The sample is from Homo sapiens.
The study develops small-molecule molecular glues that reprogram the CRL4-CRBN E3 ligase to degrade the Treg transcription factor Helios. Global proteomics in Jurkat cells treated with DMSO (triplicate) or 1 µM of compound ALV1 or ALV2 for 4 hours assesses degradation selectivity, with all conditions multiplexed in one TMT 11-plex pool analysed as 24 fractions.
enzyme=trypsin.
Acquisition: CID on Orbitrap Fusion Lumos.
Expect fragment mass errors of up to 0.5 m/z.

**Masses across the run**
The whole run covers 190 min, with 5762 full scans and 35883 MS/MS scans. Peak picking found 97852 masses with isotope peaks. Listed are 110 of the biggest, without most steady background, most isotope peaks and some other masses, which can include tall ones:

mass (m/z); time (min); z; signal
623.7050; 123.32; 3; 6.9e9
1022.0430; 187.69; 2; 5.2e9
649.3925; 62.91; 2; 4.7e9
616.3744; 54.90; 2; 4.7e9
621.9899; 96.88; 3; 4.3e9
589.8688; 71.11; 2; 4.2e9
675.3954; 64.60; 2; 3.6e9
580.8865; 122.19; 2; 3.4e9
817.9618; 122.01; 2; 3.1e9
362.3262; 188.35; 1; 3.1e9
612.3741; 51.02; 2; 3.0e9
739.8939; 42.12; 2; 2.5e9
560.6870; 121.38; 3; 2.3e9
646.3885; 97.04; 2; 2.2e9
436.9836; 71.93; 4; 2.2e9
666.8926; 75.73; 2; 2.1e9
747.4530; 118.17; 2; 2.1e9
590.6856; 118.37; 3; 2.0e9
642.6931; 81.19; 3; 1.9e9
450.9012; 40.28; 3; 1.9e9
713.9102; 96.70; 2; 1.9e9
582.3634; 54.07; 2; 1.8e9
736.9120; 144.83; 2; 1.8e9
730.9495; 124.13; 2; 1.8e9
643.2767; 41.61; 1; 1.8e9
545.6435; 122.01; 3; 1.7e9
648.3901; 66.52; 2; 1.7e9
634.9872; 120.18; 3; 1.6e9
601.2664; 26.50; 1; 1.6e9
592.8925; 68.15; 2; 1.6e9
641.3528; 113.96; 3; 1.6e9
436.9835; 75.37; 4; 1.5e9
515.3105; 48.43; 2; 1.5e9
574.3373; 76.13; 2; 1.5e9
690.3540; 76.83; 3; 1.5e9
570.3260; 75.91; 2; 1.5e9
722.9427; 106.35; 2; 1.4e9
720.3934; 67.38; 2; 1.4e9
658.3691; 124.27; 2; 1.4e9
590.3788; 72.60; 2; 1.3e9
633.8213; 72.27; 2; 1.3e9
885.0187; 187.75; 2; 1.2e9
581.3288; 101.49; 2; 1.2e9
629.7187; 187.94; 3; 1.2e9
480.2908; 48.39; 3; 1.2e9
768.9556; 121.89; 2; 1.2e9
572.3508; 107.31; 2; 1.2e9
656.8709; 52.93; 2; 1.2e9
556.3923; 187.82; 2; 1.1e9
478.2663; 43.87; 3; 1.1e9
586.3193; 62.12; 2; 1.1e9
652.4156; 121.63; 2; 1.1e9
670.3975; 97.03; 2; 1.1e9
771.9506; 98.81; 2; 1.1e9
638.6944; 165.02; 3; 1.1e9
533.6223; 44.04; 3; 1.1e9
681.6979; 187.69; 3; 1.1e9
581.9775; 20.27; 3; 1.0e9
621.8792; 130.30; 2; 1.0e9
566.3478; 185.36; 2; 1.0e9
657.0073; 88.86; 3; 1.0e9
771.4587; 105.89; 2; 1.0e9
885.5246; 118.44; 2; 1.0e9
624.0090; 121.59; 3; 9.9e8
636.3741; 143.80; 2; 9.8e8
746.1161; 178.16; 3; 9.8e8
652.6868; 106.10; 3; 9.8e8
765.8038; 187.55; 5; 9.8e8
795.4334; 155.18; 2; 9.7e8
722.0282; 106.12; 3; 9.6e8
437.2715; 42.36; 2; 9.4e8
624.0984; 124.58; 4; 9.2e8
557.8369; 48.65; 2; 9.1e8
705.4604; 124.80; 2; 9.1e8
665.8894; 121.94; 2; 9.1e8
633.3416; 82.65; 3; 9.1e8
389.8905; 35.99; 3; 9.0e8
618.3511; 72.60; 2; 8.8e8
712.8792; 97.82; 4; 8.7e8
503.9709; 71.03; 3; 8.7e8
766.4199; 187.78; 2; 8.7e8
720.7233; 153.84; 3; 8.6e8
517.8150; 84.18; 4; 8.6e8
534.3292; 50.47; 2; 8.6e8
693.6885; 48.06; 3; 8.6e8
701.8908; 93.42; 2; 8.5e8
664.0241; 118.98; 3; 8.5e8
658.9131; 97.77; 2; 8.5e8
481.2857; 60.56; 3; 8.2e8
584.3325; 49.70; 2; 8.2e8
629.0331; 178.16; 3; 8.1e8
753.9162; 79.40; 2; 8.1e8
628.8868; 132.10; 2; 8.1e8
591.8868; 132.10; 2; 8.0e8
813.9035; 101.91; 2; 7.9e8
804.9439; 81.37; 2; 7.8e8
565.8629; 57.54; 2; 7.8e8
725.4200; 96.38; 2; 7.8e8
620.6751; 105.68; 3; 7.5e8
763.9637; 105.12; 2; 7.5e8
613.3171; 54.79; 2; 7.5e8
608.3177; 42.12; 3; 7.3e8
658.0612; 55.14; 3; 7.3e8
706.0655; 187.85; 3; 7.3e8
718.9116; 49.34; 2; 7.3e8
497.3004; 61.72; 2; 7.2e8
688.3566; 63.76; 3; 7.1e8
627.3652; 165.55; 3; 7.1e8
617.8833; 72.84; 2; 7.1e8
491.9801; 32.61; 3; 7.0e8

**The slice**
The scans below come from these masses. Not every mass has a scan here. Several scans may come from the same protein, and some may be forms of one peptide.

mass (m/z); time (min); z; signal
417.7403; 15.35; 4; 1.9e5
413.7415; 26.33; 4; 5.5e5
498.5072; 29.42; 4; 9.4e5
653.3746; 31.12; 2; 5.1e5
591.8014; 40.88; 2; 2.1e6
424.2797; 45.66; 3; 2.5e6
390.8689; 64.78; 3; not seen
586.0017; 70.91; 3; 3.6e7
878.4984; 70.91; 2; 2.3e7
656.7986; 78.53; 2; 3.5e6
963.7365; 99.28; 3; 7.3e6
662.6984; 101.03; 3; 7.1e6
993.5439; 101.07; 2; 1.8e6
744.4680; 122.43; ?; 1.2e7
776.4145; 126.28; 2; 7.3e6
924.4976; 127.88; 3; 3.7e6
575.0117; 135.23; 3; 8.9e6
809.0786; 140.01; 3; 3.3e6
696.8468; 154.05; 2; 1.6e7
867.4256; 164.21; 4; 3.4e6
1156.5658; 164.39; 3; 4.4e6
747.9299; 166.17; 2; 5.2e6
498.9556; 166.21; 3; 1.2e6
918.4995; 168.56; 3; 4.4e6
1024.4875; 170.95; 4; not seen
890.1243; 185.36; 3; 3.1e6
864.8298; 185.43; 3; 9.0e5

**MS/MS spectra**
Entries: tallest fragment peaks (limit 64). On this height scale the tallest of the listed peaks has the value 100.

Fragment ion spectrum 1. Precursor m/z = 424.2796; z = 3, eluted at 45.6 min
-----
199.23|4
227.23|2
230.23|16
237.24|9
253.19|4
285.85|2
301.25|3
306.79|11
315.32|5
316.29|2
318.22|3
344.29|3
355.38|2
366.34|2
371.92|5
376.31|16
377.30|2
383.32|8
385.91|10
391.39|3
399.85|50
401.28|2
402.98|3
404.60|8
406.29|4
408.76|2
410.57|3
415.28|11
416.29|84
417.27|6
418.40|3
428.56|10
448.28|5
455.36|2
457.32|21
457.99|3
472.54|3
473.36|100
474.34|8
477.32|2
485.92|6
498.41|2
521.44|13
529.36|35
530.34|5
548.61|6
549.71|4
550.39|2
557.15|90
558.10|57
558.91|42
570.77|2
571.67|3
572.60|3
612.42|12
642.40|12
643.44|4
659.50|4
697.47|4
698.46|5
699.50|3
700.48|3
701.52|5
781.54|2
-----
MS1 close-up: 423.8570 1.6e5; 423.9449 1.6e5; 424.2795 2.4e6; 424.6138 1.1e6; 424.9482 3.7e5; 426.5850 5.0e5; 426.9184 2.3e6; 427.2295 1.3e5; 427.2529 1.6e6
Possible identities:
  (tmt)-ADLIRPK(tmt) - 99%
Protein: Isoform 2 of Enhancer of polycomb homolog 1 (EPC1, Q9H2F5-2) (or a close relative)
Fragment annotation: 376.31 -> y1, 473.36 -> y2, 237.24 -> y2²⁺, 371.92 -> y4²⁺, 428.56 -> y5²⁺, 485.92 -> y6²⁺, 301.25 -> b1, 416.29 -> b2, 529.36 -> b3, 642.40 -> b4, 399.85 -> b5²⁺, 448.28 -> b6²⁺, 455.36 -> y2-H2O, 612.42 -> y3-NH3, 377.30 -> y1 iso1, 417.27 -> b2 iso1, 474.34 -> y2 iso1, 530.34 -> b3 iso1, 643.44 -> b4 iso1

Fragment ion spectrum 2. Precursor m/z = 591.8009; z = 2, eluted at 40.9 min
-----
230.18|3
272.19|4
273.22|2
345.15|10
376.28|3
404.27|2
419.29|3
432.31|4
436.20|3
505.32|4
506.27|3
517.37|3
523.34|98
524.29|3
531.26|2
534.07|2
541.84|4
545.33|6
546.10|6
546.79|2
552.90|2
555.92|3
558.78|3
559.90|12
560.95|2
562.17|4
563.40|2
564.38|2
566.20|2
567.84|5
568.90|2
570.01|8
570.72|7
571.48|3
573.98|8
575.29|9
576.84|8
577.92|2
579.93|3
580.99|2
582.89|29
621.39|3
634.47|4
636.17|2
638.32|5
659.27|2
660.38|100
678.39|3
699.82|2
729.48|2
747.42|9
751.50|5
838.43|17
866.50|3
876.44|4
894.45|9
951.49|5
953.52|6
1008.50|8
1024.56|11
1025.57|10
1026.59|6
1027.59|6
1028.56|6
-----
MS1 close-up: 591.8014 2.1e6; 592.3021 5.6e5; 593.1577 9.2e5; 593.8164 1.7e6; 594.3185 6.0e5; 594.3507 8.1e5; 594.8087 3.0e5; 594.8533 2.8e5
Possible identities:
  (tmt)-N(deam)SLDSFGGR - 99%
Protein: DBIRD complex subunit ZNF326 (ZNF326, Q5BKZ1)
Fragment annotation: 436.20 -> y4, 523.34 -> y5, 638.32 -> y6, 751.50 -> y7, 838.43 -> y8, 345.15 -> b1, 432.31 -> b2, 545.33 -> b3, 660.38 -> b4, 747.42 -> b5, 894.45 -> b6, 951.49 -> b7, 1008.50 -> b8, 272.19 -> y3-NH3, 419.29 -> y4-NH3, 505.32 -> y5-H2O, 729.48 -> b5-H2O, 876.44 -> b6-H2O, 404.27 -> a2, 517.37 -> a3, 866.50 -> a6, 582.89 -> prec-H2O²⁺, 524.29 -> y5 iso1

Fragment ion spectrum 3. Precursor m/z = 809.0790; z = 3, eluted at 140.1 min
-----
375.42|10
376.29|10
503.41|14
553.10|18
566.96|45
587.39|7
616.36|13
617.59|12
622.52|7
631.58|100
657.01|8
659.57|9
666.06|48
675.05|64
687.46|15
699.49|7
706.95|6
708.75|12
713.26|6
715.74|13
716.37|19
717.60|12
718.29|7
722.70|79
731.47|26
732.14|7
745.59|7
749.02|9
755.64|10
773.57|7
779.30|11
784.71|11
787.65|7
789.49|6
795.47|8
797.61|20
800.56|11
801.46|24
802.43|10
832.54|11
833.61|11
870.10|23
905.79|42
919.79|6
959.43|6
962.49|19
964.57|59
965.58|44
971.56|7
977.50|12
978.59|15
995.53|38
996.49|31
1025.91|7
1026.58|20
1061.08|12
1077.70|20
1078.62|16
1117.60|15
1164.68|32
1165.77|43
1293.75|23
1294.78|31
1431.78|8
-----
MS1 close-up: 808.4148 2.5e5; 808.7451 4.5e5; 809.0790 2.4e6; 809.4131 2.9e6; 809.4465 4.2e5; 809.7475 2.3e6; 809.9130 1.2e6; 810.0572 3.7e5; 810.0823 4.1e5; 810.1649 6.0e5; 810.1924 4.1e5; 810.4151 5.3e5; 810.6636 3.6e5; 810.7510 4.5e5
Possible identities:
  (tmt)-EVEGTSYHESLYNALQSLR - 99%
Protein: Serine-protein kinase ATM (ATM, Q13315)
Fragment annotation: 375.42 -> y3, 503.41 -> y4, 687.46 -> y6, 801.46 -> y7, 964.57 -> y8, 1077.70 -> y9, 1164.68 -> y10, 1293.75 -> y11, 716.37 -> y12²⁺, 797.61 -> y13²⁺, 657.01 -> y17³⁺, 587.39 -> b3, 745.59 -> b5, 832.54 -> b6, 995.53 -> b7, 566.96 -> b8²⁺, 631.58 -> b9²⁺, 675.05 -> b10²⁺, 731.47 -> b11²⁺, 870.10 -> b13²⁺, 905.79 -> b14²⁺, 706.95 -> y12-H2O²⁺, 977.50 -> b7-H2O, 622.52 -> b9-H2O²⁺, 666.06 -> b10-H2O²⁺, 616.36 -> y5 or a4, 802.43 -> y7 iso1, 965.58 -> y8 iso1, 996.49 -> b7 iso1, 1078.62 -> y9 iso1

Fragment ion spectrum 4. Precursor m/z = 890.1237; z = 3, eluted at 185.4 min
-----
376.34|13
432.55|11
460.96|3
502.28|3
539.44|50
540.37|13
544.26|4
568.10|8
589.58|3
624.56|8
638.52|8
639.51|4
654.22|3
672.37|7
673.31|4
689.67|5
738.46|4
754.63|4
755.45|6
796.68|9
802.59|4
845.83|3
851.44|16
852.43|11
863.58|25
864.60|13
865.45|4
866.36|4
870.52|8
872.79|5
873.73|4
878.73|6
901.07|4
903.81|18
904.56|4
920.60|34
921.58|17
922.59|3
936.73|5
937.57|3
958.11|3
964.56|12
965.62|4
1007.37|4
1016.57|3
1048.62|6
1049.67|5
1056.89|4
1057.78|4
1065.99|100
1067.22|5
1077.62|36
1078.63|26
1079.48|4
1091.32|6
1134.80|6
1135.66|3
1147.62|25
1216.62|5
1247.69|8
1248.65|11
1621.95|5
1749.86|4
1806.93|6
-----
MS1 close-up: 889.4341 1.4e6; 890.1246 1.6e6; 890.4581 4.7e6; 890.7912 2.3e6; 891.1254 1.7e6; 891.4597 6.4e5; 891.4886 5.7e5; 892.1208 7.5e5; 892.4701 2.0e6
Possible identities:
  (tmt)-GC(cam)C(cam)MILIGIDEEQGPQVYK(tmt) - 99%
Protein: Proteasome subunit alpha type-6 (PSMA6, P60900)
Fragment annotation: 376.34 -> y1, 539.44 -> y2, 638.52 -> y3, 863.58 -> y5, 432.55 -> y5²⁺, 920.60 -> y6, 460.96 -> y6²⁺, 1048.62 -> y7, 589.58 -> y8²⁺, 796.68 -> y12²⁺, 738.46 -> b4, 851.44 -> b5, 964.56 -> b6, 1077.62 -> b7, 568.10 -> b8²⁺, 1247.69 -> b9, 624.56 -> b9²⁺, 903.81 -> b14²⁺, 1065.99 -> b17²⁺, 540.37 -> y2 iso1, 639.51 -> y3 iso1, 852.43 -> b5 iso1, 864.60 -> y5 iso1, 921.58 -> y6 iso1, 965.62 -> b6 iso1, 1078.63 -> b7 iso1

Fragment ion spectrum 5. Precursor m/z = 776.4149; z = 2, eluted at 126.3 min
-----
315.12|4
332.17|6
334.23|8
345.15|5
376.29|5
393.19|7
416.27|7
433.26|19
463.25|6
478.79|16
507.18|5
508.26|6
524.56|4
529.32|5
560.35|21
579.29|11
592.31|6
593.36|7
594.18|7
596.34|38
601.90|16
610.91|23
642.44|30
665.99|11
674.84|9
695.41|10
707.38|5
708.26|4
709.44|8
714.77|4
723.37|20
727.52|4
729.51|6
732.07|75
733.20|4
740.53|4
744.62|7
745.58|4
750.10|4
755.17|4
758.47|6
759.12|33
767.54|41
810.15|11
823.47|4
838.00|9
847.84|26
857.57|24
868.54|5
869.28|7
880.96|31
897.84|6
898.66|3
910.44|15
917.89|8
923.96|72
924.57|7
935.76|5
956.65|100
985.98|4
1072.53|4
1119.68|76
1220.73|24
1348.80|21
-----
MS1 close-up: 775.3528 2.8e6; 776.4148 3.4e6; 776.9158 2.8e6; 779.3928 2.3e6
Possible identities:
  (tmt)-IADISQVYTQNA - 99%
Protein: Proteasome subunit alpha type-6 (PSMA6, P60900)
Fragment annotation: 332.17 -> y3, 433.26 -> y4, 596.34 -> y5, 695.41 -> y6, 823.47 -> y7, 910.44 -> y8, 529.32 -> b3, 642.44 -> b4, 729.51 -> b5, 857.57 -> b6, 956.65 -> b7, 1119.68 -> b8, 1220.73 -> b9, 1348.80 -> b10, 416.27 -> y4-NH3, 579.29 -> y5-NH3, 767.54 -> prec-H2O²⁺

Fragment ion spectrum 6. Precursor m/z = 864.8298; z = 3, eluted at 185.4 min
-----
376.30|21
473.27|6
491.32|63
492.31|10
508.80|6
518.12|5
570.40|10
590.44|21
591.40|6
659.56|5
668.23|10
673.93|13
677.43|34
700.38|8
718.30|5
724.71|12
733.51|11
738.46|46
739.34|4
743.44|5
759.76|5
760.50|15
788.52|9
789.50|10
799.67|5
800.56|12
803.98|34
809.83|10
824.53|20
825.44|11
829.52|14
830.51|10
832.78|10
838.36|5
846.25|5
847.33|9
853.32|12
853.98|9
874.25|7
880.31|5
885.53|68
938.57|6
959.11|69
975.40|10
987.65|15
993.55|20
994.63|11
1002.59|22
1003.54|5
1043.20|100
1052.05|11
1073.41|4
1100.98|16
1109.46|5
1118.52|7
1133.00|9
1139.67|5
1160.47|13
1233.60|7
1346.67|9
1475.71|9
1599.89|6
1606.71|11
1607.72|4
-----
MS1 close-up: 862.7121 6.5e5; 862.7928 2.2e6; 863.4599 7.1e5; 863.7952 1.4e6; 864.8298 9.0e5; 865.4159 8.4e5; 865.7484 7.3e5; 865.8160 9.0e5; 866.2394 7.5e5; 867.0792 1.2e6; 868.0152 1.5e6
Possible identities:
  (tmt)-LGGLTQAPGN(deam)PVLAVQINQDK(tmt) - 55%
  (tmt)-LGGLTQ(deam)APGNPVLAVQINQDK(tmt) - 25%
  anything else - 20%
The site of the modification is ambiguous.
Protein: Splicing factor U2AF 65 kDa subunit (U2AF2, P26368), if the peptide is right
Fragment annotation, assuming the first: 376.30 -> y1, 491.32 -> y2, 733.51 -> y4, 799.67 -> b6, 1139.67 -> b10, 668.23 -> b12²⁺, 760.50 -> b14²⁺, 809.83 -> b15²⁺, 874.25 -> b16²⁺, 987.65 -> b18²⁺, 1052.05 -> b19²⁺, 1109.46 -> b20²⁺, 473.27 -> y2-H2O, 829.52 -> y5-NH3, 659.56 -> b12-H2O²⁺, 570.40 -> b4 or b10²⁺, 492.31 -> y2 iso1

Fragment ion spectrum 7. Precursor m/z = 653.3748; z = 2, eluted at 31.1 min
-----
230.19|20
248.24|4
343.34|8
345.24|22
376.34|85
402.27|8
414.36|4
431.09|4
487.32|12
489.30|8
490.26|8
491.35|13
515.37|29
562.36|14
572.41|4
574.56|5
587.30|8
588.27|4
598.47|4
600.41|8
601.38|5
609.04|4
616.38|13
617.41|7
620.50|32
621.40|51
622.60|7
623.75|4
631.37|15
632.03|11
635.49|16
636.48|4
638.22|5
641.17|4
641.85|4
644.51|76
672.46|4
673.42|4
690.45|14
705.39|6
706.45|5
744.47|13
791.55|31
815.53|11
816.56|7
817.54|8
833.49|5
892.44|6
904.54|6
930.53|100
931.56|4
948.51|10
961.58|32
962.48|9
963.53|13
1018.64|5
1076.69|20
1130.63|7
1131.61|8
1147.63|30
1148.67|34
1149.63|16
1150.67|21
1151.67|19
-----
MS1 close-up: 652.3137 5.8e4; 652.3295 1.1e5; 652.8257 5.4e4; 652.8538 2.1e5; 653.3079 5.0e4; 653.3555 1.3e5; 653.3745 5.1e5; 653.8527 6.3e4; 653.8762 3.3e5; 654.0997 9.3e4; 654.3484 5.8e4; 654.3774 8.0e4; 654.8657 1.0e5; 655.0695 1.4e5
Possible identities:
  (tmt)-DGLTQADK(tmt) - 99%
Protein: RNA polymerase II elongation factor ELL (ELL, P55199)
Fragment annotation: 376.34 -> y1, 491.35 -> y2, 562.36 -> y3, 690.45 -> y4, 791.55 -> y5, 904.54 -> y6, 961.58 -> y7, 345.24 -> b1, 402.27 -> b2, 515.37 -> b3, 616.38 -> b4, 744.47 -> b5, 815.53 -> b6, 930.53 -> b7, 672.46 -> y4-H2O, 673.42 -> y4-NH3, 598.47 -> b4-H2O, 487.32 -> a3, 644.51 -> prec-H2O²⁺, 617.41 -> b4 iso1, 816.56 -> b6 iso1, 931.56 -> b7 iso1, 962.48 -> y7 iso1

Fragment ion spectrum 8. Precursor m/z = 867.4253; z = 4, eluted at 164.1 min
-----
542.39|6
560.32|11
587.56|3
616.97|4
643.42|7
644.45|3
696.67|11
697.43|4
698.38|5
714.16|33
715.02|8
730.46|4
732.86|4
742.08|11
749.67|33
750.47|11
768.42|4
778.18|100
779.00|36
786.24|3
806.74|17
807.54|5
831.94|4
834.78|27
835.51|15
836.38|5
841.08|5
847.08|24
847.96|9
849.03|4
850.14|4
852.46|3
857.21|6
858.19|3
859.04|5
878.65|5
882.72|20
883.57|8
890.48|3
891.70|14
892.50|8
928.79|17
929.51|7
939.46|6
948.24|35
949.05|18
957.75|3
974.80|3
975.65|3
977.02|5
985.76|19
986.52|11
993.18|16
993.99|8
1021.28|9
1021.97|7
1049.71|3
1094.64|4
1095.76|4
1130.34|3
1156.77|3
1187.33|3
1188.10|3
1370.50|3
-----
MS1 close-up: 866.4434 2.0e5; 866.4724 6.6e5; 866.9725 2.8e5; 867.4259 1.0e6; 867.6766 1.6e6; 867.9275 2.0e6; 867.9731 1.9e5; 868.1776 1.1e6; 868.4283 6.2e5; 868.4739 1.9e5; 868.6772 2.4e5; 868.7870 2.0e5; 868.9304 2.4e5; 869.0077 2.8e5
Possible identities:
  (tmt)-QALTSC(cam)GFDC(cam)LETSIGAPGVSIHSATSLDSR - 99%
Protein: Mevalonate kinase (MVK, Q03426)
Fragment annotation: 714.16 -> y14²⁺, 749.67 -> y15²⁺, 778.18 -> y16²⁺, 834.78 -> y17²⁺, 928.79 -> y19²⁺, 993.18 -> y20²⁺, 1049.71 -> y21²⁺, 1187.33 -> y23²⁺, 542.39 -> b3, 643.42 -> b4, 730.46 -> b5, 890.48 -> b6, 1094.64 -> b8, 742.08 -> b11²⁺, 985.76 -> b16²⁺, 1021.28 -> b17²⁺, 560.32 -> y5-NH3, 929.51 -> b7-H2O, 948.24 -> b15-H2O²⁺, 644.45 -> b4 iso1, 1095.76 -> b8 iso1

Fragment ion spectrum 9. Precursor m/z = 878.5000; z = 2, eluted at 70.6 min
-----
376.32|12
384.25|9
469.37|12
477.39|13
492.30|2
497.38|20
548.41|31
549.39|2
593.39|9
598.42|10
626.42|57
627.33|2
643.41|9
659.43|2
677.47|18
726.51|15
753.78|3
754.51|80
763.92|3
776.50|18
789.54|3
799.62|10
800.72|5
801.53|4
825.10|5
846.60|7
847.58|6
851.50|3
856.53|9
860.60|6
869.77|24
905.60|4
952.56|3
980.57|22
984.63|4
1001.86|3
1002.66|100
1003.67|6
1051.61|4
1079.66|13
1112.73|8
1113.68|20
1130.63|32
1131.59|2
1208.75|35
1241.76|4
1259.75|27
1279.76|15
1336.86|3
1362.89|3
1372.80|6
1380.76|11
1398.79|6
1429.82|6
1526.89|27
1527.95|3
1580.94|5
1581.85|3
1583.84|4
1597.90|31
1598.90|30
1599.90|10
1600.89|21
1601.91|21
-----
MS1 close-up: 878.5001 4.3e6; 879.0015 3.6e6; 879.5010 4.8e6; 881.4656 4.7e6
Possible identities:
  (tmt)-PGLEQPEVEATK(tmt) - 99%
Protein: Mevalonate kinase (MVK, Q03426)
Fragment annotation: 376.32 -> y1, 477.39 -> y2, 548.41 -> y3, 677.47 -> y4, 776.50 -> y5, 905.60 -> y6, 1002.66 -> y7, 1130.63 -> y8, 1259.75 -> y9, 1372.80 -> y10, 1429.82 -> y11, 384.25 -> b2, 497.38 -> b3, 626.42 -> b4, 754.51 -> b5, 851.50 -> b6, 980.57 -> b7, 1079.66 -> b8, 1208.75 -> b9, 1279.76 -> b10, 1380.76 -> b11, 659.43 -> y4-H2O, 984.63 -> y7-H2O, 1112.73 -> y8-H2O, 1113.68 -> y8-NH3, 1241.76 -> y9-H2O, 1362.89 -> b11-H2O, 469.37 -> a3, 598.42 -> a4, 726.51 -> a5, 952.56 -> a7, 1051.61 -> a8, 869.77 -> prec-H2O²⁺, 549.39 -> y3 iso1, 627.33 -> b4 iso1, 1003.67 -> y7 iso1, 1131.59 -> y8 iso1

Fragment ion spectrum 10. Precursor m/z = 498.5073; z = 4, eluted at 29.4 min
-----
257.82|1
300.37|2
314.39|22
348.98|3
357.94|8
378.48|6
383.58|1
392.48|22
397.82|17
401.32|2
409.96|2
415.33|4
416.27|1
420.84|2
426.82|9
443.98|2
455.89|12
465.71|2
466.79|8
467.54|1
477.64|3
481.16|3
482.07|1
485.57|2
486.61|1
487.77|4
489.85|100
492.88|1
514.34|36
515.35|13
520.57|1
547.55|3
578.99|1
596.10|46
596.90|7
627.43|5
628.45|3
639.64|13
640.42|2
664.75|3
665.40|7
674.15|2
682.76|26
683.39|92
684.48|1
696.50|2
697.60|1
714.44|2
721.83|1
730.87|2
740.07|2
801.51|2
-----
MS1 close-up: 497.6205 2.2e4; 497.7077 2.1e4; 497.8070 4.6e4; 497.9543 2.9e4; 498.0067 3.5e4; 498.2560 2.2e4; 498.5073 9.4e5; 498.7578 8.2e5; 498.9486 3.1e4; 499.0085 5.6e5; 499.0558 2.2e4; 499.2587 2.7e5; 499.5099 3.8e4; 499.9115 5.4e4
Possible identities:
  (tmt)-ANVLSSPC(cam)DQAGLHHR - 99%
Protein: Protein FAM53B (FAM53B, Q14153)
Fragment annotation: 547.55 -> y9²⁺, 596.10 -> y10²⁺, 397.82 -> y10³⁺, 639.64 -> y11²⁺, 426.82 -> y11³⁺, 682.76 -> y12²⁺, 455.89 -> y12³⁺, 415.33 -> b2, 514.34 -> b3, 627.43 -> b4, 314.39 -> b4²⁺, 714.44 -> b5, 801.51 -> b6, 696.50 -> b5-H2O, 416.27 -> b2 iso1, 515.35 -> b3 iso1, 697.60 -> b5-H2O iso1

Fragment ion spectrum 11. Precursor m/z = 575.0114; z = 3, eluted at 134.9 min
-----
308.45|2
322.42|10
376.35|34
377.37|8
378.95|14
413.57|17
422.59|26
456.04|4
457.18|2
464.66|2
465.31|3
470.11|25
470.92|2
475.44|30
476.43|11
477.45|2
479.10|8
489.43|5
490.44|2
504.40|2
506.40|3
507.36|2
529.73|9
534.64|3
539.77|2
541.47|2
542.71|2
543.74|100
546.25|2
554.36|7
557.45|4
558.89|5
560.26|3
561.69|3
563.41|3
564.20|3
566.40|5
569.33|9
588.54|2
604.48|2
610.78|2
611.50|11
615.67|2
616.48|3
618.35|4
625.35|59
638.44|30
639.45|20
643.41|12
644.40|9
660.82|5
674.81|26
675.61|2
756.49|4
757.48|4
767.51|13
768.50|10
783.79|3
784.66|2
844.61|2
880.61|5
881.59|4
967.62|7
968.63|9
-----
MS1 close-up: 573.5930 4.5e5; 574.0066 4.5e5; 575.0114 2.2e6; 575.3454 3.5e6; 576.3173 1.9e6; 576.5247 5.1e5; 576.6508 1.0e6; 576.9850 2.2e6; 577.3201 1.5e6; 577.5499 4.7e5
Possible identities:
  (tmt)-IYHISLEYVK(tmt) - 99%
Protein: mRNA (2'-O-methyladenosine-N(6)-)-methyltransferase (PCIF1, Q9H4Z3)
Fragment annotation: 376.35 -> y1, 475.44 -> y2, 638.44 -> y3, 767.51 -> y4, 880.61 -> y5, 967.62 -> y6, 506.40 -> b2, 643.41 -> b3, 322.42 -> b3²⁺, 756.49 -> b4, 378.95 -> b4²⁺, 422.59 -> b5²⁺, 543.74 -> b7²⁺, 674.81 -> b9²⁺, 413.57 -> b5-H2O²⁺, 470.11 -> b6-H2O²⁺, 569.33 -> prec-H2O³⁺, 377.37 -> y1 iso1, 476.43 -> y2 iso1

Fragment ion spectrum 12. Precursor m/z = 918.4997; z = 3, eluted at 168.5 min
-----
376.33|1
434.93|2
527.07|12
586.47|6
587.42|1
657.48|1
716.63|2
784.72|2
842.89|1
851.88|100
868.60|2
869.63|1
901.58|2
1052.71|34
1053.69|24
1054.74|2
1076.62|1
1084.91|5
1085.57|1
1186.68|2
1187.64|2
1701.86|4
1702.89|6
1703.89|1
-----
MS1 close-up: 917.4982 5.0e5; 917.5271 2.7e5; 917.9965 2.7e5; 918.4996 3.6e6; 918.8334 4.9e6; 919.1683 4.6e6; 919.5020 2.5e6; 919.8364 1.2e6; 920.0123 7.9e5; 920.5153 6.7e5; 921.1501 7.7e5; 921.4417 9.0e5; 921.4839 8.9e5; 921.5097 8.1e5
Possible identities:
  (tmt)-TQQSNIWVNMGNVPSPNAPLK(tmt) - 90%
Protein: Ubiquitin carboxyl-terminal hydrolase 32 (USP32, Q8NFA0)
Fragment annotation: 376.33 -> y1, 586.47 -> y3, 657.48 -> y4, 868.60 -> y6, 1052.71 -> y8, 527.07 -> y8²⁺, 901.58 -> b6, 1186.68 -> b8, 716.63 -> b10²⁺, 1701.86 -> b13, 851.88 -> b13²⁺, 1084.91 -> b18²⁺, 869.63 -> y6 iso1, 1053.69 -> y8 iso1, 1187.64 -> b8 iso1

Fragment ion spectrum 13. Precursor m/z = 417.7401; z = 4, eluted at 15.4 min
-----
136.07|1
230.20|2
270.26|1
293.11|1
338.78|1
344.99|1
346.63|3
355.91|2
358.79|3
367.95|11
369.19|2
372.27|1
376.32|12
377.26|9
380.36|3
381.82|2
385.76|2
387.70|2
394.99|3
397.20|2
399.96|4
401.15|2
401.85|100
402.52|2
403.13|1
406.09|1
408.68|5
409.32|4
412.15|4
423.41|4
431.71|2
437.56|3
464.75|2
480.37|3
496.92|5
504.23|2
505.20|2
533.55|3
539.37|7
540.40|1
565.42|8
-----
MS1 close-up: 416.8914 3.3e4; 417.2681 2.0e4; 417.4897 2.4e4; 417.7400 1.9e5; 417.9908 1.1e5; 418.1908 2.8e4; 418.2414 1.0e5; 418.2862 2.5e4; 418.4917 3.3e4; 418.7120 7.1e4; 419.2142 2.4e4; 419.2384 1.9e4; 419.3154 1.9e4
Possible identities:
  (tmt)-K(tmt)EEM(ox)HYK(tmt) - 98%
Protein: mRNA (2'-O-methyladenosine-N(6)-)-methyltransferase (PCIF1, Q9H4Z3)
Fragment annotation: 376.32 -> y1, 539.37 -> y2, 412.15 -> y4²⁺, 358.79 -> b2²⁺, 423.41 -> b3²⁺, 496.92 -> b4²⁺, 565.42 -> b5²⁺, 540.40 -> y2 iso1

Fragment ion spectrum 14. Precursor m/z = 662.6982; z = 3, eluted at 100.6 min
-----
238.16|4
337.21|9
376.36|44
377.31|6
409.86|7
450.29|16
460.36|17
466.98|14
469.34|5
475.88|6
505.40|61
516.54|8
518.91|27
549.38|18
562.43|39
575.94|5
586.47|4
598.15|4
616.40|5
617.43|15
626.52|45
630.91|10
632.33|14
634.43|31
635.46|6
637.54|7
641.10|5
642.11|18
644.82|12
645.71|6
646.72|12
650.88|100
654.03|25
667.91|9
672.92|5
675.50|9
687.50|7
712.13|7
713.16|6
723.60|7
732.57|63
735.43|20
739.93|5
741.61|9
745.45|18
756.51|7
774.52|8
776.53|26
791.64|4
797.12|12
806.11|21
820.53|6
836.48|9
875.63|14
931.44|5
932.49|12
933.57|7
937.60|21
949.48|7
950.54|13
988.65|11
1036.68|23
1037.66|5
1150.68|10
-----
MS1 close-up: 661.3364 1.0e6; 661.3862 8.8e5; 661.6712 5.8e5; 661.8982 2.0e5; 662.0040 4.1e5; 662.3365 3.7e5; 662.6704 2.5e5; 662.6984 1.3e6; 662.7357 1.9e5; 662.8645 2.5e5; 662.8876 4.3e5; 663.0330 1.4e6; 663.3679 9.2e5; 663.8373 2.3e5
Possible identities:
  (tmt)-IGSSLSYVNTTEEK(tmt) - 99%
Protein: Ubiquitin carboxyl-terminal hydrolase 32 (USP32, Q8NFA0)
Fragment annotation: 376.36 -> y1, 505.40 -> y2, 634.43 -> y3, 735.43 -> y4, 836.48 -> y5, 950.54 -> y6, 475.88 -> y6²⁺, 687.50 -> b5, 774.52 -> b6, 937.60 -> b7, 1036.68 -> b8, 518.91 -> b8²⁺, 1150.68 -> b9, 575.94 -> b9²⁺, 626.52 -> b10²⁺, 806.11 -> b13²⁺, 616.40 -> y3-H2O, 932.49 -> y6-H2O, 516.54 -> y7-H2O²⁺, 756.51 -> b6-H2O, 460.36 -> b7-H2O²⁺, 667.91 -> b11-H2O²⁺, 732.57 -> b12-H2O²⁺, 797.12 -> b13-H2O²⁺, 617.43 -> y3-NH3 or b10-H2O²⁺, 741.61 -> b12²⁺ or y11-H2O²⁺, 377.31 -> y1 iso1, 635.46 -> y3 iso1, 1037.66 -> b8 iso1

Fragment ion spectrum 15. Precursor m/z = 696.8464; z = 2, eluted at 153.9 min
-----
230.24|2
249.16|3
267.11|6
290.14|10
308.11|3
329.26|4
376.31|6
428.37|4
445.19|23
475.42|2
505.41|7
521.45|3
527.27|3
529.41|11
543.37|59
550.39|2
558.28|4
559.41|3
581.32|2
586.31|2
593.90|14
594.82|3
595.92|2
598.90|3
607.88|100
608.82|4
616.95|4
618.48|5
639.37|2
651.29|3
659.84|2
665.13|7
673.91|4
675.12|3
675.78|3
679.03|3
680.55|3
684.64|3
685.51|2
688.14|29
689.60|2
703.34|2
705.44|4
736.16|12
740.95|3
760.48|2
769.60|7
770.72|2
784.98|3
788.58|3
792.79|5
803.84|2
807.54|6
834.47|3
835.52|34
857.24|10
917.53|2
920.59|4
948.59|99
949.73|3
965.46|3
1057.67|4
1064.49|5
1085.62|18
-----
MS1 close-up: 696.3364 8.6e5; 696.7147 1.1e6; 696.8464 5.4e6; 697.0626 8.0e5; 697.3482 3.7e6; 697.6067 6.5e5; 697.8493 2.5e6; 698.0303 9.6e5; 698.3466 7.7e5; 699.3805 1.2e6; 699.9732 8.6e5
Possible identities:
  (tmt)-VVMEFLHEC(cam) - 99%
Protein: DBIRD complex subunit ZNF326 (ZNF326, Q5BKZ1)
Fragment annotation: 308.11 -> y2, 445.19 -> y3, 558.28 -> y4, 834.47 -> y6, 965.46 -> y7, 1064.49 -> y8, 329.26 -> b1, 428.37 -> b2, 559.41 -> b3, 835.52 -> b5, 948.59 -> b6, 1085.62 -> b7, 543.37 -> b7²⁺, 607.88 -> b8²⁺, 290.14 -> y2-H2O, 807.54 -> a5, 920.59 -> a6, 1057.67 -> a7, 688.14 -> prec-H2O²⁺, 949.73 -> b6 iso1

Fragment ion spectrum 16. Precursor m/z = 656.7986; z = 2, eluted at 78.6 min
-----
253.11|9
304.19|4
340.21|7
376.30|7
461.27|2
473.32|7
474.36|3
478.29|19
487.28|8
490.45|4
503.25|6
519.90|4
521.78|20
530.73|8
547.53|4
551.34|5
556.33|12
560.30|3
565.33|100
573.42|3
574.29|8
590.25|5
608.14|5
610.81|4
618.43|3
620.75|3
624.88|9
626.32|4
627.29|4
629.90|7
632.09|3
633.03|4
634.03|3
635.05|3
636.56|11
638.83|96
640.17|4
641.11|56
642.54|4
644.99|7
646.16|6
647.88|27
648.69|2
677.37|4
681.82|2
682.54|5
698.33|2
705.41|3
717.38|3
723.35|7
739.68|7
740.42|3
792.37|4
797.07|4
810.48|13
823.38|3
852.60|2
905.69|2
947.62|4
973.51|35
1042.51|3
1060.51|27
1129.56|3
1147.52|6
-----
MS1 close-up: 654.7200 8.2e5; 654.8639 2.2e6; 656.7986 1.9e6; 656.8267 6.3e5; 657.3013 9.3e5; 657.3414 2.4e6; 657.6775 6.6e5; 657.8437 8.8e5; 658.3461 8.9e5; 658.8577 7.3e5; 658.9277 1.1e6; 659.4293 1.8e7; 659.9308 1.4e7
Possible identities:
  (tmt)-ENYSSYSSF - 99%
Protein: DBIRD complex subunit ZNF326 (ZNF326, Q5BKZ1)
Fragment annotation: 253.11 -> y2, 340.21 -> y3, 503.25 -> y4, 590.25 -> y5, 677.37 -> y6, 473.32 -> b2, 636.56 -> b3, 723.35 -> b4, 810.48 -> b5, 973.51 -> b6, 1060.51 -> b7, 1147.52 -> b8, 618.43 -> b3-H2O, 705.41 -> b4-H2O, 792.37 -> b5-H2O, 1042.51 -> b7-H2O, 1129.56 -> b8-H2O, 647.88 -> prec-H2O²⁺

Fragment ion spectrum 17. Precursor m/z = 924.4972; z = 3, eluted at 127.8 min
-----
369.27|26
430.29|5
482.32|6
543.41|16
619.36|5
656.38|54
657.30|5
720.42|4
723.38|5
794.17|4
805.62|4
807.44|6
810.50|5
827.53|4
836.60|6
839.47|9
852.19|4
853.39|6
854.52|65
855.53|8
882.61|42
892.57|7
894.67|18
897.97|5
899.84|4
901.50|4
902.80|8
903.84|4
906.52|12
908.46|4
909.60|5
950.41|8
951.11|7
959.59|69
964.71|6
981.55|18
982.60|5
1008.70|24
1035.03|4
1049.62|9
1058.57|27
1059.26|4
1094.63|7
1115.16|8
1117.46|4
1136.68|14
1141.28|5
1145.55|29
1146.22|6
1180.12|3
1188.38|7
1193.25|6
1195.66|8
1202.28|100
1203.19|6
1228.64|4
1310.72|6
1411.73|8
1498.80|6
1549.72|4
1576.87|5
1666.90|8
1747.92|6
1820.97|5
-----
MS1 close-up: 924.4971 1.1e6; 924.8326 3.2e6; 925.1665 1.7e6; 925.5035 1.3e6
Possible identities:
  (tmt)-EALLPTPGPPASTDTLSSSTHLPPR - 99%
Protein: RNA polymerase II elongation factor ELL (ELL, P55199)
Fragment annotation: 369.27 -> y3, 482.32 -> y4, 619.36 -> y5, 720.42 -> y6, 807.44 -> y7, 894.67 -> y8, 981.55 -> y9, 1094.63 -> y10, 1195.66 -> y11, 1310.72 -> y12, 1411.73 -> y13, 1498.80 -> y14, 1666.90 -> y16, 882.61 -> y17²⁺, 1820.97 -> y18, 959.59 -> y19²⁺, 1058.57 -> y21²⁺, 1115.16 -> y22²⁺, 430.29 -> b2, 543.41 -> b3, 854.52 -> b6, 1008.70 -> b8, 1576.87 -> b14, 839.47 -> b15²⁺, 1145.55 -> b21²⁺, 1202.28 -> b22²⁺, 1049.62 -> y21-H2O²⁺, 836.60 -> b6-H2O, 1136.68 -> b21-H2O²⁺, 1193.25 -> b22-H2O²⁺, 855.53 -> b6 iso1, 982.60 -> y9 iso1

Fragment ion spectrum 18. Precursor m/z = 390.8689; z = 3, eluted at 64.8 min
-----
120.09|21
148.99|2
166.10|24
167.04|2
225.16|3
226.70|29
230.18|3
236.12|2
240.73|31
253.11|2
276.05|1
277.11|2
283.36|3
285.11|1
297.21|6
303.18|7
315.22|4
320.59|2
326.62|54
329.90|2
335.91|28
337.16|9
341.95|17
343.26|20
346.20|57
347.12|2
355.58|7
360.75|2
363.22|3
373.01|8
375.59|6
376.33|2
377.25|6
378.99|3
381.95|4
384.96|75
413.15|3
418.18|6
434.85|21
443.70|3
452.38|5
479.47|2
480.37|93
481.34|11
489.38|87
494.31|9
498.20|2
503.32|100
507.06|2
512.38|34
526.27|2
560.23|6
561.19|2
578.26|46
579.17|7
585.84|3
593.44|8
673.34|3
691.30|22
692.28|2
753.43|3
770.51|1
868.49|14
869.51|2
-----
Possible identities:
  (tmt)-LHIC(cam)DHF - 99%
Protein: Zinc finger CCCH-type antiviral protein 1 (ZC3HAV1, Q7Z2W4)
Fragment annotation: 166.10 -> y1, 303.18 -> y2, 418.18 -> y3, 578.26 -> y4, 691.30 -> y5, 346.20 -> y5²⁺, 343.26 -> b1, 480.37 -> b2, 240.73 -> b2²⁺, 593.44 -> b3, 297.21 -> b3²⁺, 753.43 -> b4, 377.25 -> b4²⁺, 868.49 -> b5, 434.85 -> b5²⁺, 503.32 -> b6²⁺, 335.91 -> b6³⁺, 560.23 -> y4-H2O, 673.34 -> y5-H2O, 337.16 -> y5-H2O²⁺, 494.31 -> b6-H2O²⁺, 315.22 -> a1, 452.38 -> a2, 384.96 -> prec-H2O³⁺, 120.09 -> Imm-F, 481.34 -> b2 iso1, 561.19 -> y4-H2O iso1, 579.17 -> y4 iso1, 692.28 -> y5 iso1, 869.51 -> b5 iso1

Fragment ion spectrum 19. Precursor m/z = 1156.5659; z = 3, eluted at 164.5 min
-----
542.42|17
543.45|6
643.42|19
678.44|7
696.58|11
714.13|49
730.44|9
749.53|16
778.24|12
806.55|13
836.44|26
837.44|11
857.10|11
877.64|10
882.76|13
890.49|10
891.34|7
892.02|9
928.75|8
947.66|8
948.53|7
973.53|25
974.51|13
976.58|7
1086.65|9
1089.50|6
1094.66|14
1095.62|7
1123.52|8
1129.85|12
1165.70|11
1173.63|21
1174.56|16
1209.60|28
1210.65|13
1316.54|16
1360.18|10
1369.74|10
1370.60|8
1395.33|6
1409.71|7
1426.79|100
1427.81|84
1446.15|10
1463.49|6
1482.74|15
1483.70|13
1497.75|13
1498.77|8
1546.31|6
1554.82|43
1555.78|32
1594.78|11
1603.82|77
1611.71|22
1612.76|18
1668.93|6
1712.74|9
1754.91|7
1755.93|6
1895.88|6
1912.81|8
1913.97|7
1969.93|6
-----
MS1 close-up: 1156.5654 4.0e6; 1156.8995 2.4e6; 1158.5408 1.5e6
Possible identities:
  (tmt)-QALTSC(cam)GFDC(cam)LETSIGAPGVSIHSATSLDSR via the M+1 peak - 98%
Protein: Mevalonate kinase (MVK, Q03426)
Fragment annotation: 678.44 -> y6, 836.44 -> y8, 973.53 -> y9, 1086.65 -> y10, 1173.63 -> y11, 1426.79 -> y14, 714.13 -> y14²⁺, 1497.75 -> y15, 1554.82 -> y16, 778.24 -> y16²⁺, 1754.91 -> y18, 928.75 -> y19²⁺, 1129.85 -> y22²⁺, 1463.49 -> y28²⁺, 542.42 -> b3, 643.42 -> b4, 730.44 -> b5, 890.49 -> b6, 947.66 -> b7, 1094.66 -> b8, 1209.60 -> b9, 1482.74 -> b11, 1611.71 -> b12, 806.55 -> b12²⁺, 1712.74 -> b13, 857.10 -> b13²⁺, 1912.81 -> b15, 1969.93 -> b16, 1316.54 -> b23²⁺, 1395.33 -> b25²⁺, 1446.15 -> b26²⁺, 1409.71 -> y14-NH3, 1895.88 -> b15-NH3, 976.58 -> b16-H2O²⁺, 749.53 -> y15²⁺ or y7, 543.45 -> b3 iso1, 837.44 -> y8 iso1, 974.51 -> y9 iso1, 1095.62 -> b8 iso1, 1174.56 -> y11 iso1, 1210.65 -> b9 iso1, 1427.81 -> y14 iso1, 1483.70 -> b11 iso1, 1498.77 -> y15 iso1, 1555.78 -> y16 iso1, 1612.76 -> b12 iso1, 1755.93 -> y18 iso1, 1913.97 -> b15 iso1

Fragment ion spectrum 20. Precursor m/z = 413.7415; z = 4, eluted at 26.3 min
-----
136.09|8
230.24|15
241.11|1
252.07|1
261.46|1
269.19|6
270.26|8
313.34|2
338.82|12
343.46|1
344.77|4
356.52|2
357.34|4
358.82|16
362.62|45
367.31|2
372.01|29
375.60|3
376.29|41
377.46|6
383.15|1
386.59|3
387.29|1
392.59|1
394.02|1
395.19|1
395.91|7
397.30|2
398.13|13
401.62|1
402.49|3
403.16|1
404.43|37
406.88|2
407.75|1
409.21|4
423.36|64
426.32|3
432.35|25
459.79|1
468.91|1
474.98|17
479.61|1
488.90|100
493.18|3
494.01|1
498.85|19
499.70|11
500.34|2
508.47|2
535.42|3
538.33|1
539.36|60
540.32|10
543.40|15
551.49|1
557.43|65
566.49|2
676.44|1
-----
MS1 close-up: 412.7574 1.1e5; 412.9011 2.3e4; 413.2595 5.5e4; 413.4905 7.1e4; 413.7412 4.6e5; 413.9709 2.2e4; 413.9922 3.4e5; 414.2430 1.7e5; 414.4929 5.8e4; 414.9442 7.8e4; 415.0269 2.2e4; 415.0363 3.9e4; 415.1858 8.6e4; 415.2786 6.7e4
Compared with scan 13, this peptide measures about 15.99 Da lighter. The peaks in common include scan 13's b2²⁺, b3²⁺, y1 and y2. Moved by the same mass, divided by the ion's charge: that scan's b4²⁺ to 488.90, b5²⁺ to 557.43, y4²⁺ to 404.43.
Possible identities:
  (tmt)-K(tmt)EEMHYK(tmt) - 99%
Protein: mRNA (2'-O-methyladenosine-N(6)-)-methyltransferase (PCIF1, Q9H4Z3)
Fragment annotation: 376.29 -> y1, 539.36 -> y2, 338.82 -> y3²⁺, 404.43 -> y4²⁺, 358.82 -> b2²⁺, 423.36 -> b3²⁺, 488.90 -> b4²⁺, 557.43 -> b5²⁺, 372.01 -> b5³⁺, 270.26 -> y2²⁺ or y4³⁺, 136.09 -> Imm-Y, 377.46 -> y1 iso1, 540.32 -> y2 iso1

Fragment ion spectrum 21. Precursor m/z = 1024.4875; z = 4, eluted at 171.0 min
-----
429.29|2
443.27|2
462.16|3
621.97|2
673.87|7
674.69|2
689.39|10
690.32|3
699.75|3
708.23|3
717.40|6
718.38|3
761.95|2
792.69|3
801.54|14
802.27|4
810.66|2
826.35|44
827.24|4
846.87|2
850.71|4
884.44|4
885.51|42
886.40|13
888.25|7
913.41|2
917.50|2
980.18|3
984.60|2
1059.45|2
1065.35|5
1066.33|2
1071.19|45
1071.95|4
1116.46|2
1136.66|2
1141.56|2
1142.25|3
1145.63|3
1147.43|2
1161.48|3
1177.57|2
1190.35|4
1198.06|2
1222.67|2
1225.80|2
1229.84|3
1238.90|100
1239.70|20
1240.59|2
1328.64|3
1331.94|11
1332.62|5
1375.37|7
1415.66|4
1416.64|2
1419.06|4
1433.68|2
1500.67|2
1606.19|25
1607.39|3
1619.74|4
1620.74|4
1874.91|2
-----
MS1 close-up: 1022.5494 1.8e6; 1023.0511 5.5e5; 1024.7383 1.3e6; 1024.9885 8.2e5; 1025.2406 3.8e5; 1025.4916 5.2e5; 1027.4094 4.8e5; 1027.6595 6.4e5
Possible identities:
  (tmt)-EESNPVPYNSSWPPFQDLPLSSSM(ox)TPASSSSRPDR - 90%
Protein: Interferon regulatory factor 2 (IRF2, P14316)
Fragment annotation: 717.40 -> y6, 1190.35 -> y22²⁺, 1238.90 -> y23²⁺, 826.35 -> y23³⁺, 1331.94 -> y24²⁺, 1375.37 -> y25²⁺, 1606.19 -> y29²⁺, 1071.19 -> y29³⁺, 689.39 -> b4, 885.51 -> b6, 1145.63 -> b8, 1433.68 -> b11, 1619.74 -> b12, 1874.91 -> y18-NH3, 1328.64 -> b10-H2O, 1415.66 -> b11-H2O, 801.54 -> b12-H2O²⁺, 690.32 -> b4 iso1, 718.38 -> y6 iso1, 886.40 -> b6 iso1, 1620.74 -> b12 iso1

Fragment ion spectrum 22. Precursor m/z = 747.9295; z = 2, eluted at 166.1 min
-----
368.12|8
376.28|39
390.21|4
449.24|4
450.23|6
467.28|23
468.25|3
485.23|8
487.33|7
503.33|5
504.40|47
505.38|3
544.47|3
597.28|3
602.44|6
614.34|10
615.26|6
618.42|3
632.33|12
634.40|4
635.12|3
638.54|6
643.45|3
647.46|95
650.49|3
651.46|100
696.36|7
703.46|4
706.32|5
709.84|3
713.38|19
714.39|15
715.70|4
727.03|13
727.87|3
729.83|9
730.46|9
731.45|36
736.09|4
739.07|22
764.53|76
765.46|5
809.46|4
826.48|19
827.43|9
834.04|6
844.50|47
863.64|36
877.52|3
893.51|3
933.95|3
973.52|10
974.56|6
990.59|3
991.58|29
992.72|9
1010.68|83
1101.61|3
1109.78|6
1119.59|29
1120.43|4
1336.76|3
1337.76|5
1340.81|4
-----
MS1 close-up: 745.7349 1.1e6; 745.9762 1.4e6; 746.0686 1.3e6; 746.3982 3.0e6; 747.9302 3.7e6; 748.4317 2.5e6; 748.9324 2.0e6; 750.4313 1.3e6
Possible identities:
  SNPSVFVIFQK(tmt) - 99%
Protein: Zinc finger CCCH-type antiviral protein 1 (ZC3HAV1, Q7Z2W4)
Fragment annotation: 376.28 -> y1, 504.40 -> y2, 651.46 -> y3, 764.53 -> y4, 863.64 -> y5, 1010.68 -> y6, 1109.78 -> y7, 647.46 -> y9²⁺, 485.23 -> b5, 632.33 -> b6, 731.45 -> b7, 844.50 -> b8, 991.58 -> b9, 1119.59 -> b10, 487.33 -> y2-NH3, 634.40 -> y3-NH3, 368.12 -> b4-H2O, 467.28 -> b5-H2O, 614.34 -> b6-H2O, 713.38 -> b7-H2O, 826.48 -> b8-H2O, 973.52 -> b9-H2O, 1101.61 -> b10-H2O, 703.46 -> a7, 739.07 -> prec-H2O²⁺, 505.38 -> y2 iso1, 765.46 -> y4 iso1, 827.43 -> b8-H2O iso1, 992.72 -> b9 iso1, 1120.43 -> b10 iso1

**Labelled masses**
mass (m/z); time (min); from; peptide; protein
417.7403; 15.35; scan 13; (tmt)-K(tmt)EEM(ox)HYK(tmt); PCIF1
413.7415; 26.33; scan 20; (tmt)-K(tmt)EEMHYK(tmt); PCIF1
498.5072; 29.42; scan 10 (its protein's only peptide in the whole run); (tmt)-ANVLSSPC(cam)DQAGLHHR; FAM53B (rests on one peptide)
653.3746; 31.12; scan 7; (tmt)-DGLTQADK(tmt); ELL
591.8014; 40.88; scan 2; (tmt)-N(deam)SLDSFGGR; ZNF326
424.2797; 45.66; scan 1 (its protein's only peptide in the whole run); (tmt)-ADLIRPK(tmt); EPC1 (or a close relative) (rests on one peptide)
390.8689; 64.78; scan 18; (tmt)-LHIC(cam)DHF; ZC3HAV1
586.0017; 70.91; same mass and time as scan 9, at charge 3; (tmt)-PGLEQPEVEATK(tmt); MVK
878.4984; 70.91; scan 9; (tmt)-PGLEQPEVEATK(tmt); MVK
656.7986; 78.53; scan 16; (tmt)-ENYSSYSSF; ZNF326
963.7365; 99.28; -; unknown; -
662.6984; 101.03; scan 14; (tmt)-IGSSLSYVNTTEEK(tmt); USP32
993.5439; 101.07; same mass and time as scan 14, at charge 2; (tmt)-IGSSLSYVNTTEEK(tmt); USP32
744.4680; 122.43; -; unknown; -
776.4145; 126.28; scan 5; (tmt)-IADISQVYTQNA; PSMA6
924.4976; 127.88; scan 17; (tmt)-EALLPTPGPPASTDTLSSSTHLPPR; ELL
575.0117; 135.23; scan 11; (tmt)-IYHISLEYVK(tmt); PCIF1
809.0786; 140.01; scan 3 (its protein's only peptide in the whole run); (tmt)-EVEGTSYHESLYNALQSLR; ATM (rests on one peptide)
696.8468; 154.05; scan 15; (tmt)-VVMEFLHEC(cam); ZNF326
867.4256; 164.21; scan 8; (tmt)-QALTSC(cam)GFDC(cam)LETSIGAPGVSIHSATSLDSR; MVK
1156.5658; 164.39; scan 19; (tmt)-QALTSC(cam)GFDC(cam)LETSIGAPGVSIHSATSLDSR via the M+1 peak; MVK
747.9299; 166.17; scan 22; SNPSVFVIFQK(tmt); ZC3HAV1
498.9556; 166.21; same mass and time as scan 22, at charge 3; SNPSVFVIFQK(tmt); ZC3HAV1
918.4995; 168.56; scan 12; (tmt)-TQQSNIWVNMGNVPSPNAPLK(tmt); USP32
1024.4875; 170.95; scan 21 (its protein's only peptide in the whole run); (tmt)-EESNPVPYNSSWPPFQDLPLSSSM(ox)TPASSSSRPDR; IRF2 (rests on one peptide)
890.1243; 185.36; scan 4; (tmt)-GC(cam)C(cam)MILIGIDEEQGPQVYK(tmt); PSMA6
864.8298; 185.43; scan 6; (tmt)-LGGLTQAPGN(deam)PVLAVQINQDK(tmt) (uncertain); U2AF2, if the peptide is right

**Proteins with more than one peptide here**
- Scans 2, 15 and 16: 3 peptides of DBIRD complex subunit ZNF326 (ZNF326, Q5BKZ1). These scans cover residues 117-125, 152-160 and 352-360 of its 582 residues.
- Scans 4 and 5: 2 peptides of Proteasome subunit alpha type-6 (PSMA6, P60900). These scans cover residues 118-129 and 135-153 of its 246 residues.
- Scans 7 and 17: 2 peptides of RNA polymerase II elongation factor ELL (ELL, P55199). These scans cover residues 232-239 and 363-387 of its 621 residues.
- Scans 8, 9 and 19: 2 peptides of Mevalonate kinase (MVK, Q03426). These scans cover residues 346-388 of its 396 residues.
- Scans 11, 13 and 20: 2 peptides of mRNA (2'-O-methyladenosine-N(6)-)-methyltransferase (PCIF1, Q9H4Z3). These scans cover residues 364-373 and 628-634 of its 704 residues.
- Scans 12 and 14: 2 peptides of Ubiquitin carboxyl-terminal hydrolase 32 (USP32, Q8NFA0). These scans cover residues 447-460 and 613-633 of its 1604 residues.
- Scans 18 and 22: 2 peptides of Zinc finger CCCH-type antiviral protein 1 (ZC3HAV1, Q7Z2W4). These scans cover residues 171-177 and 872-882 of its 902 residues.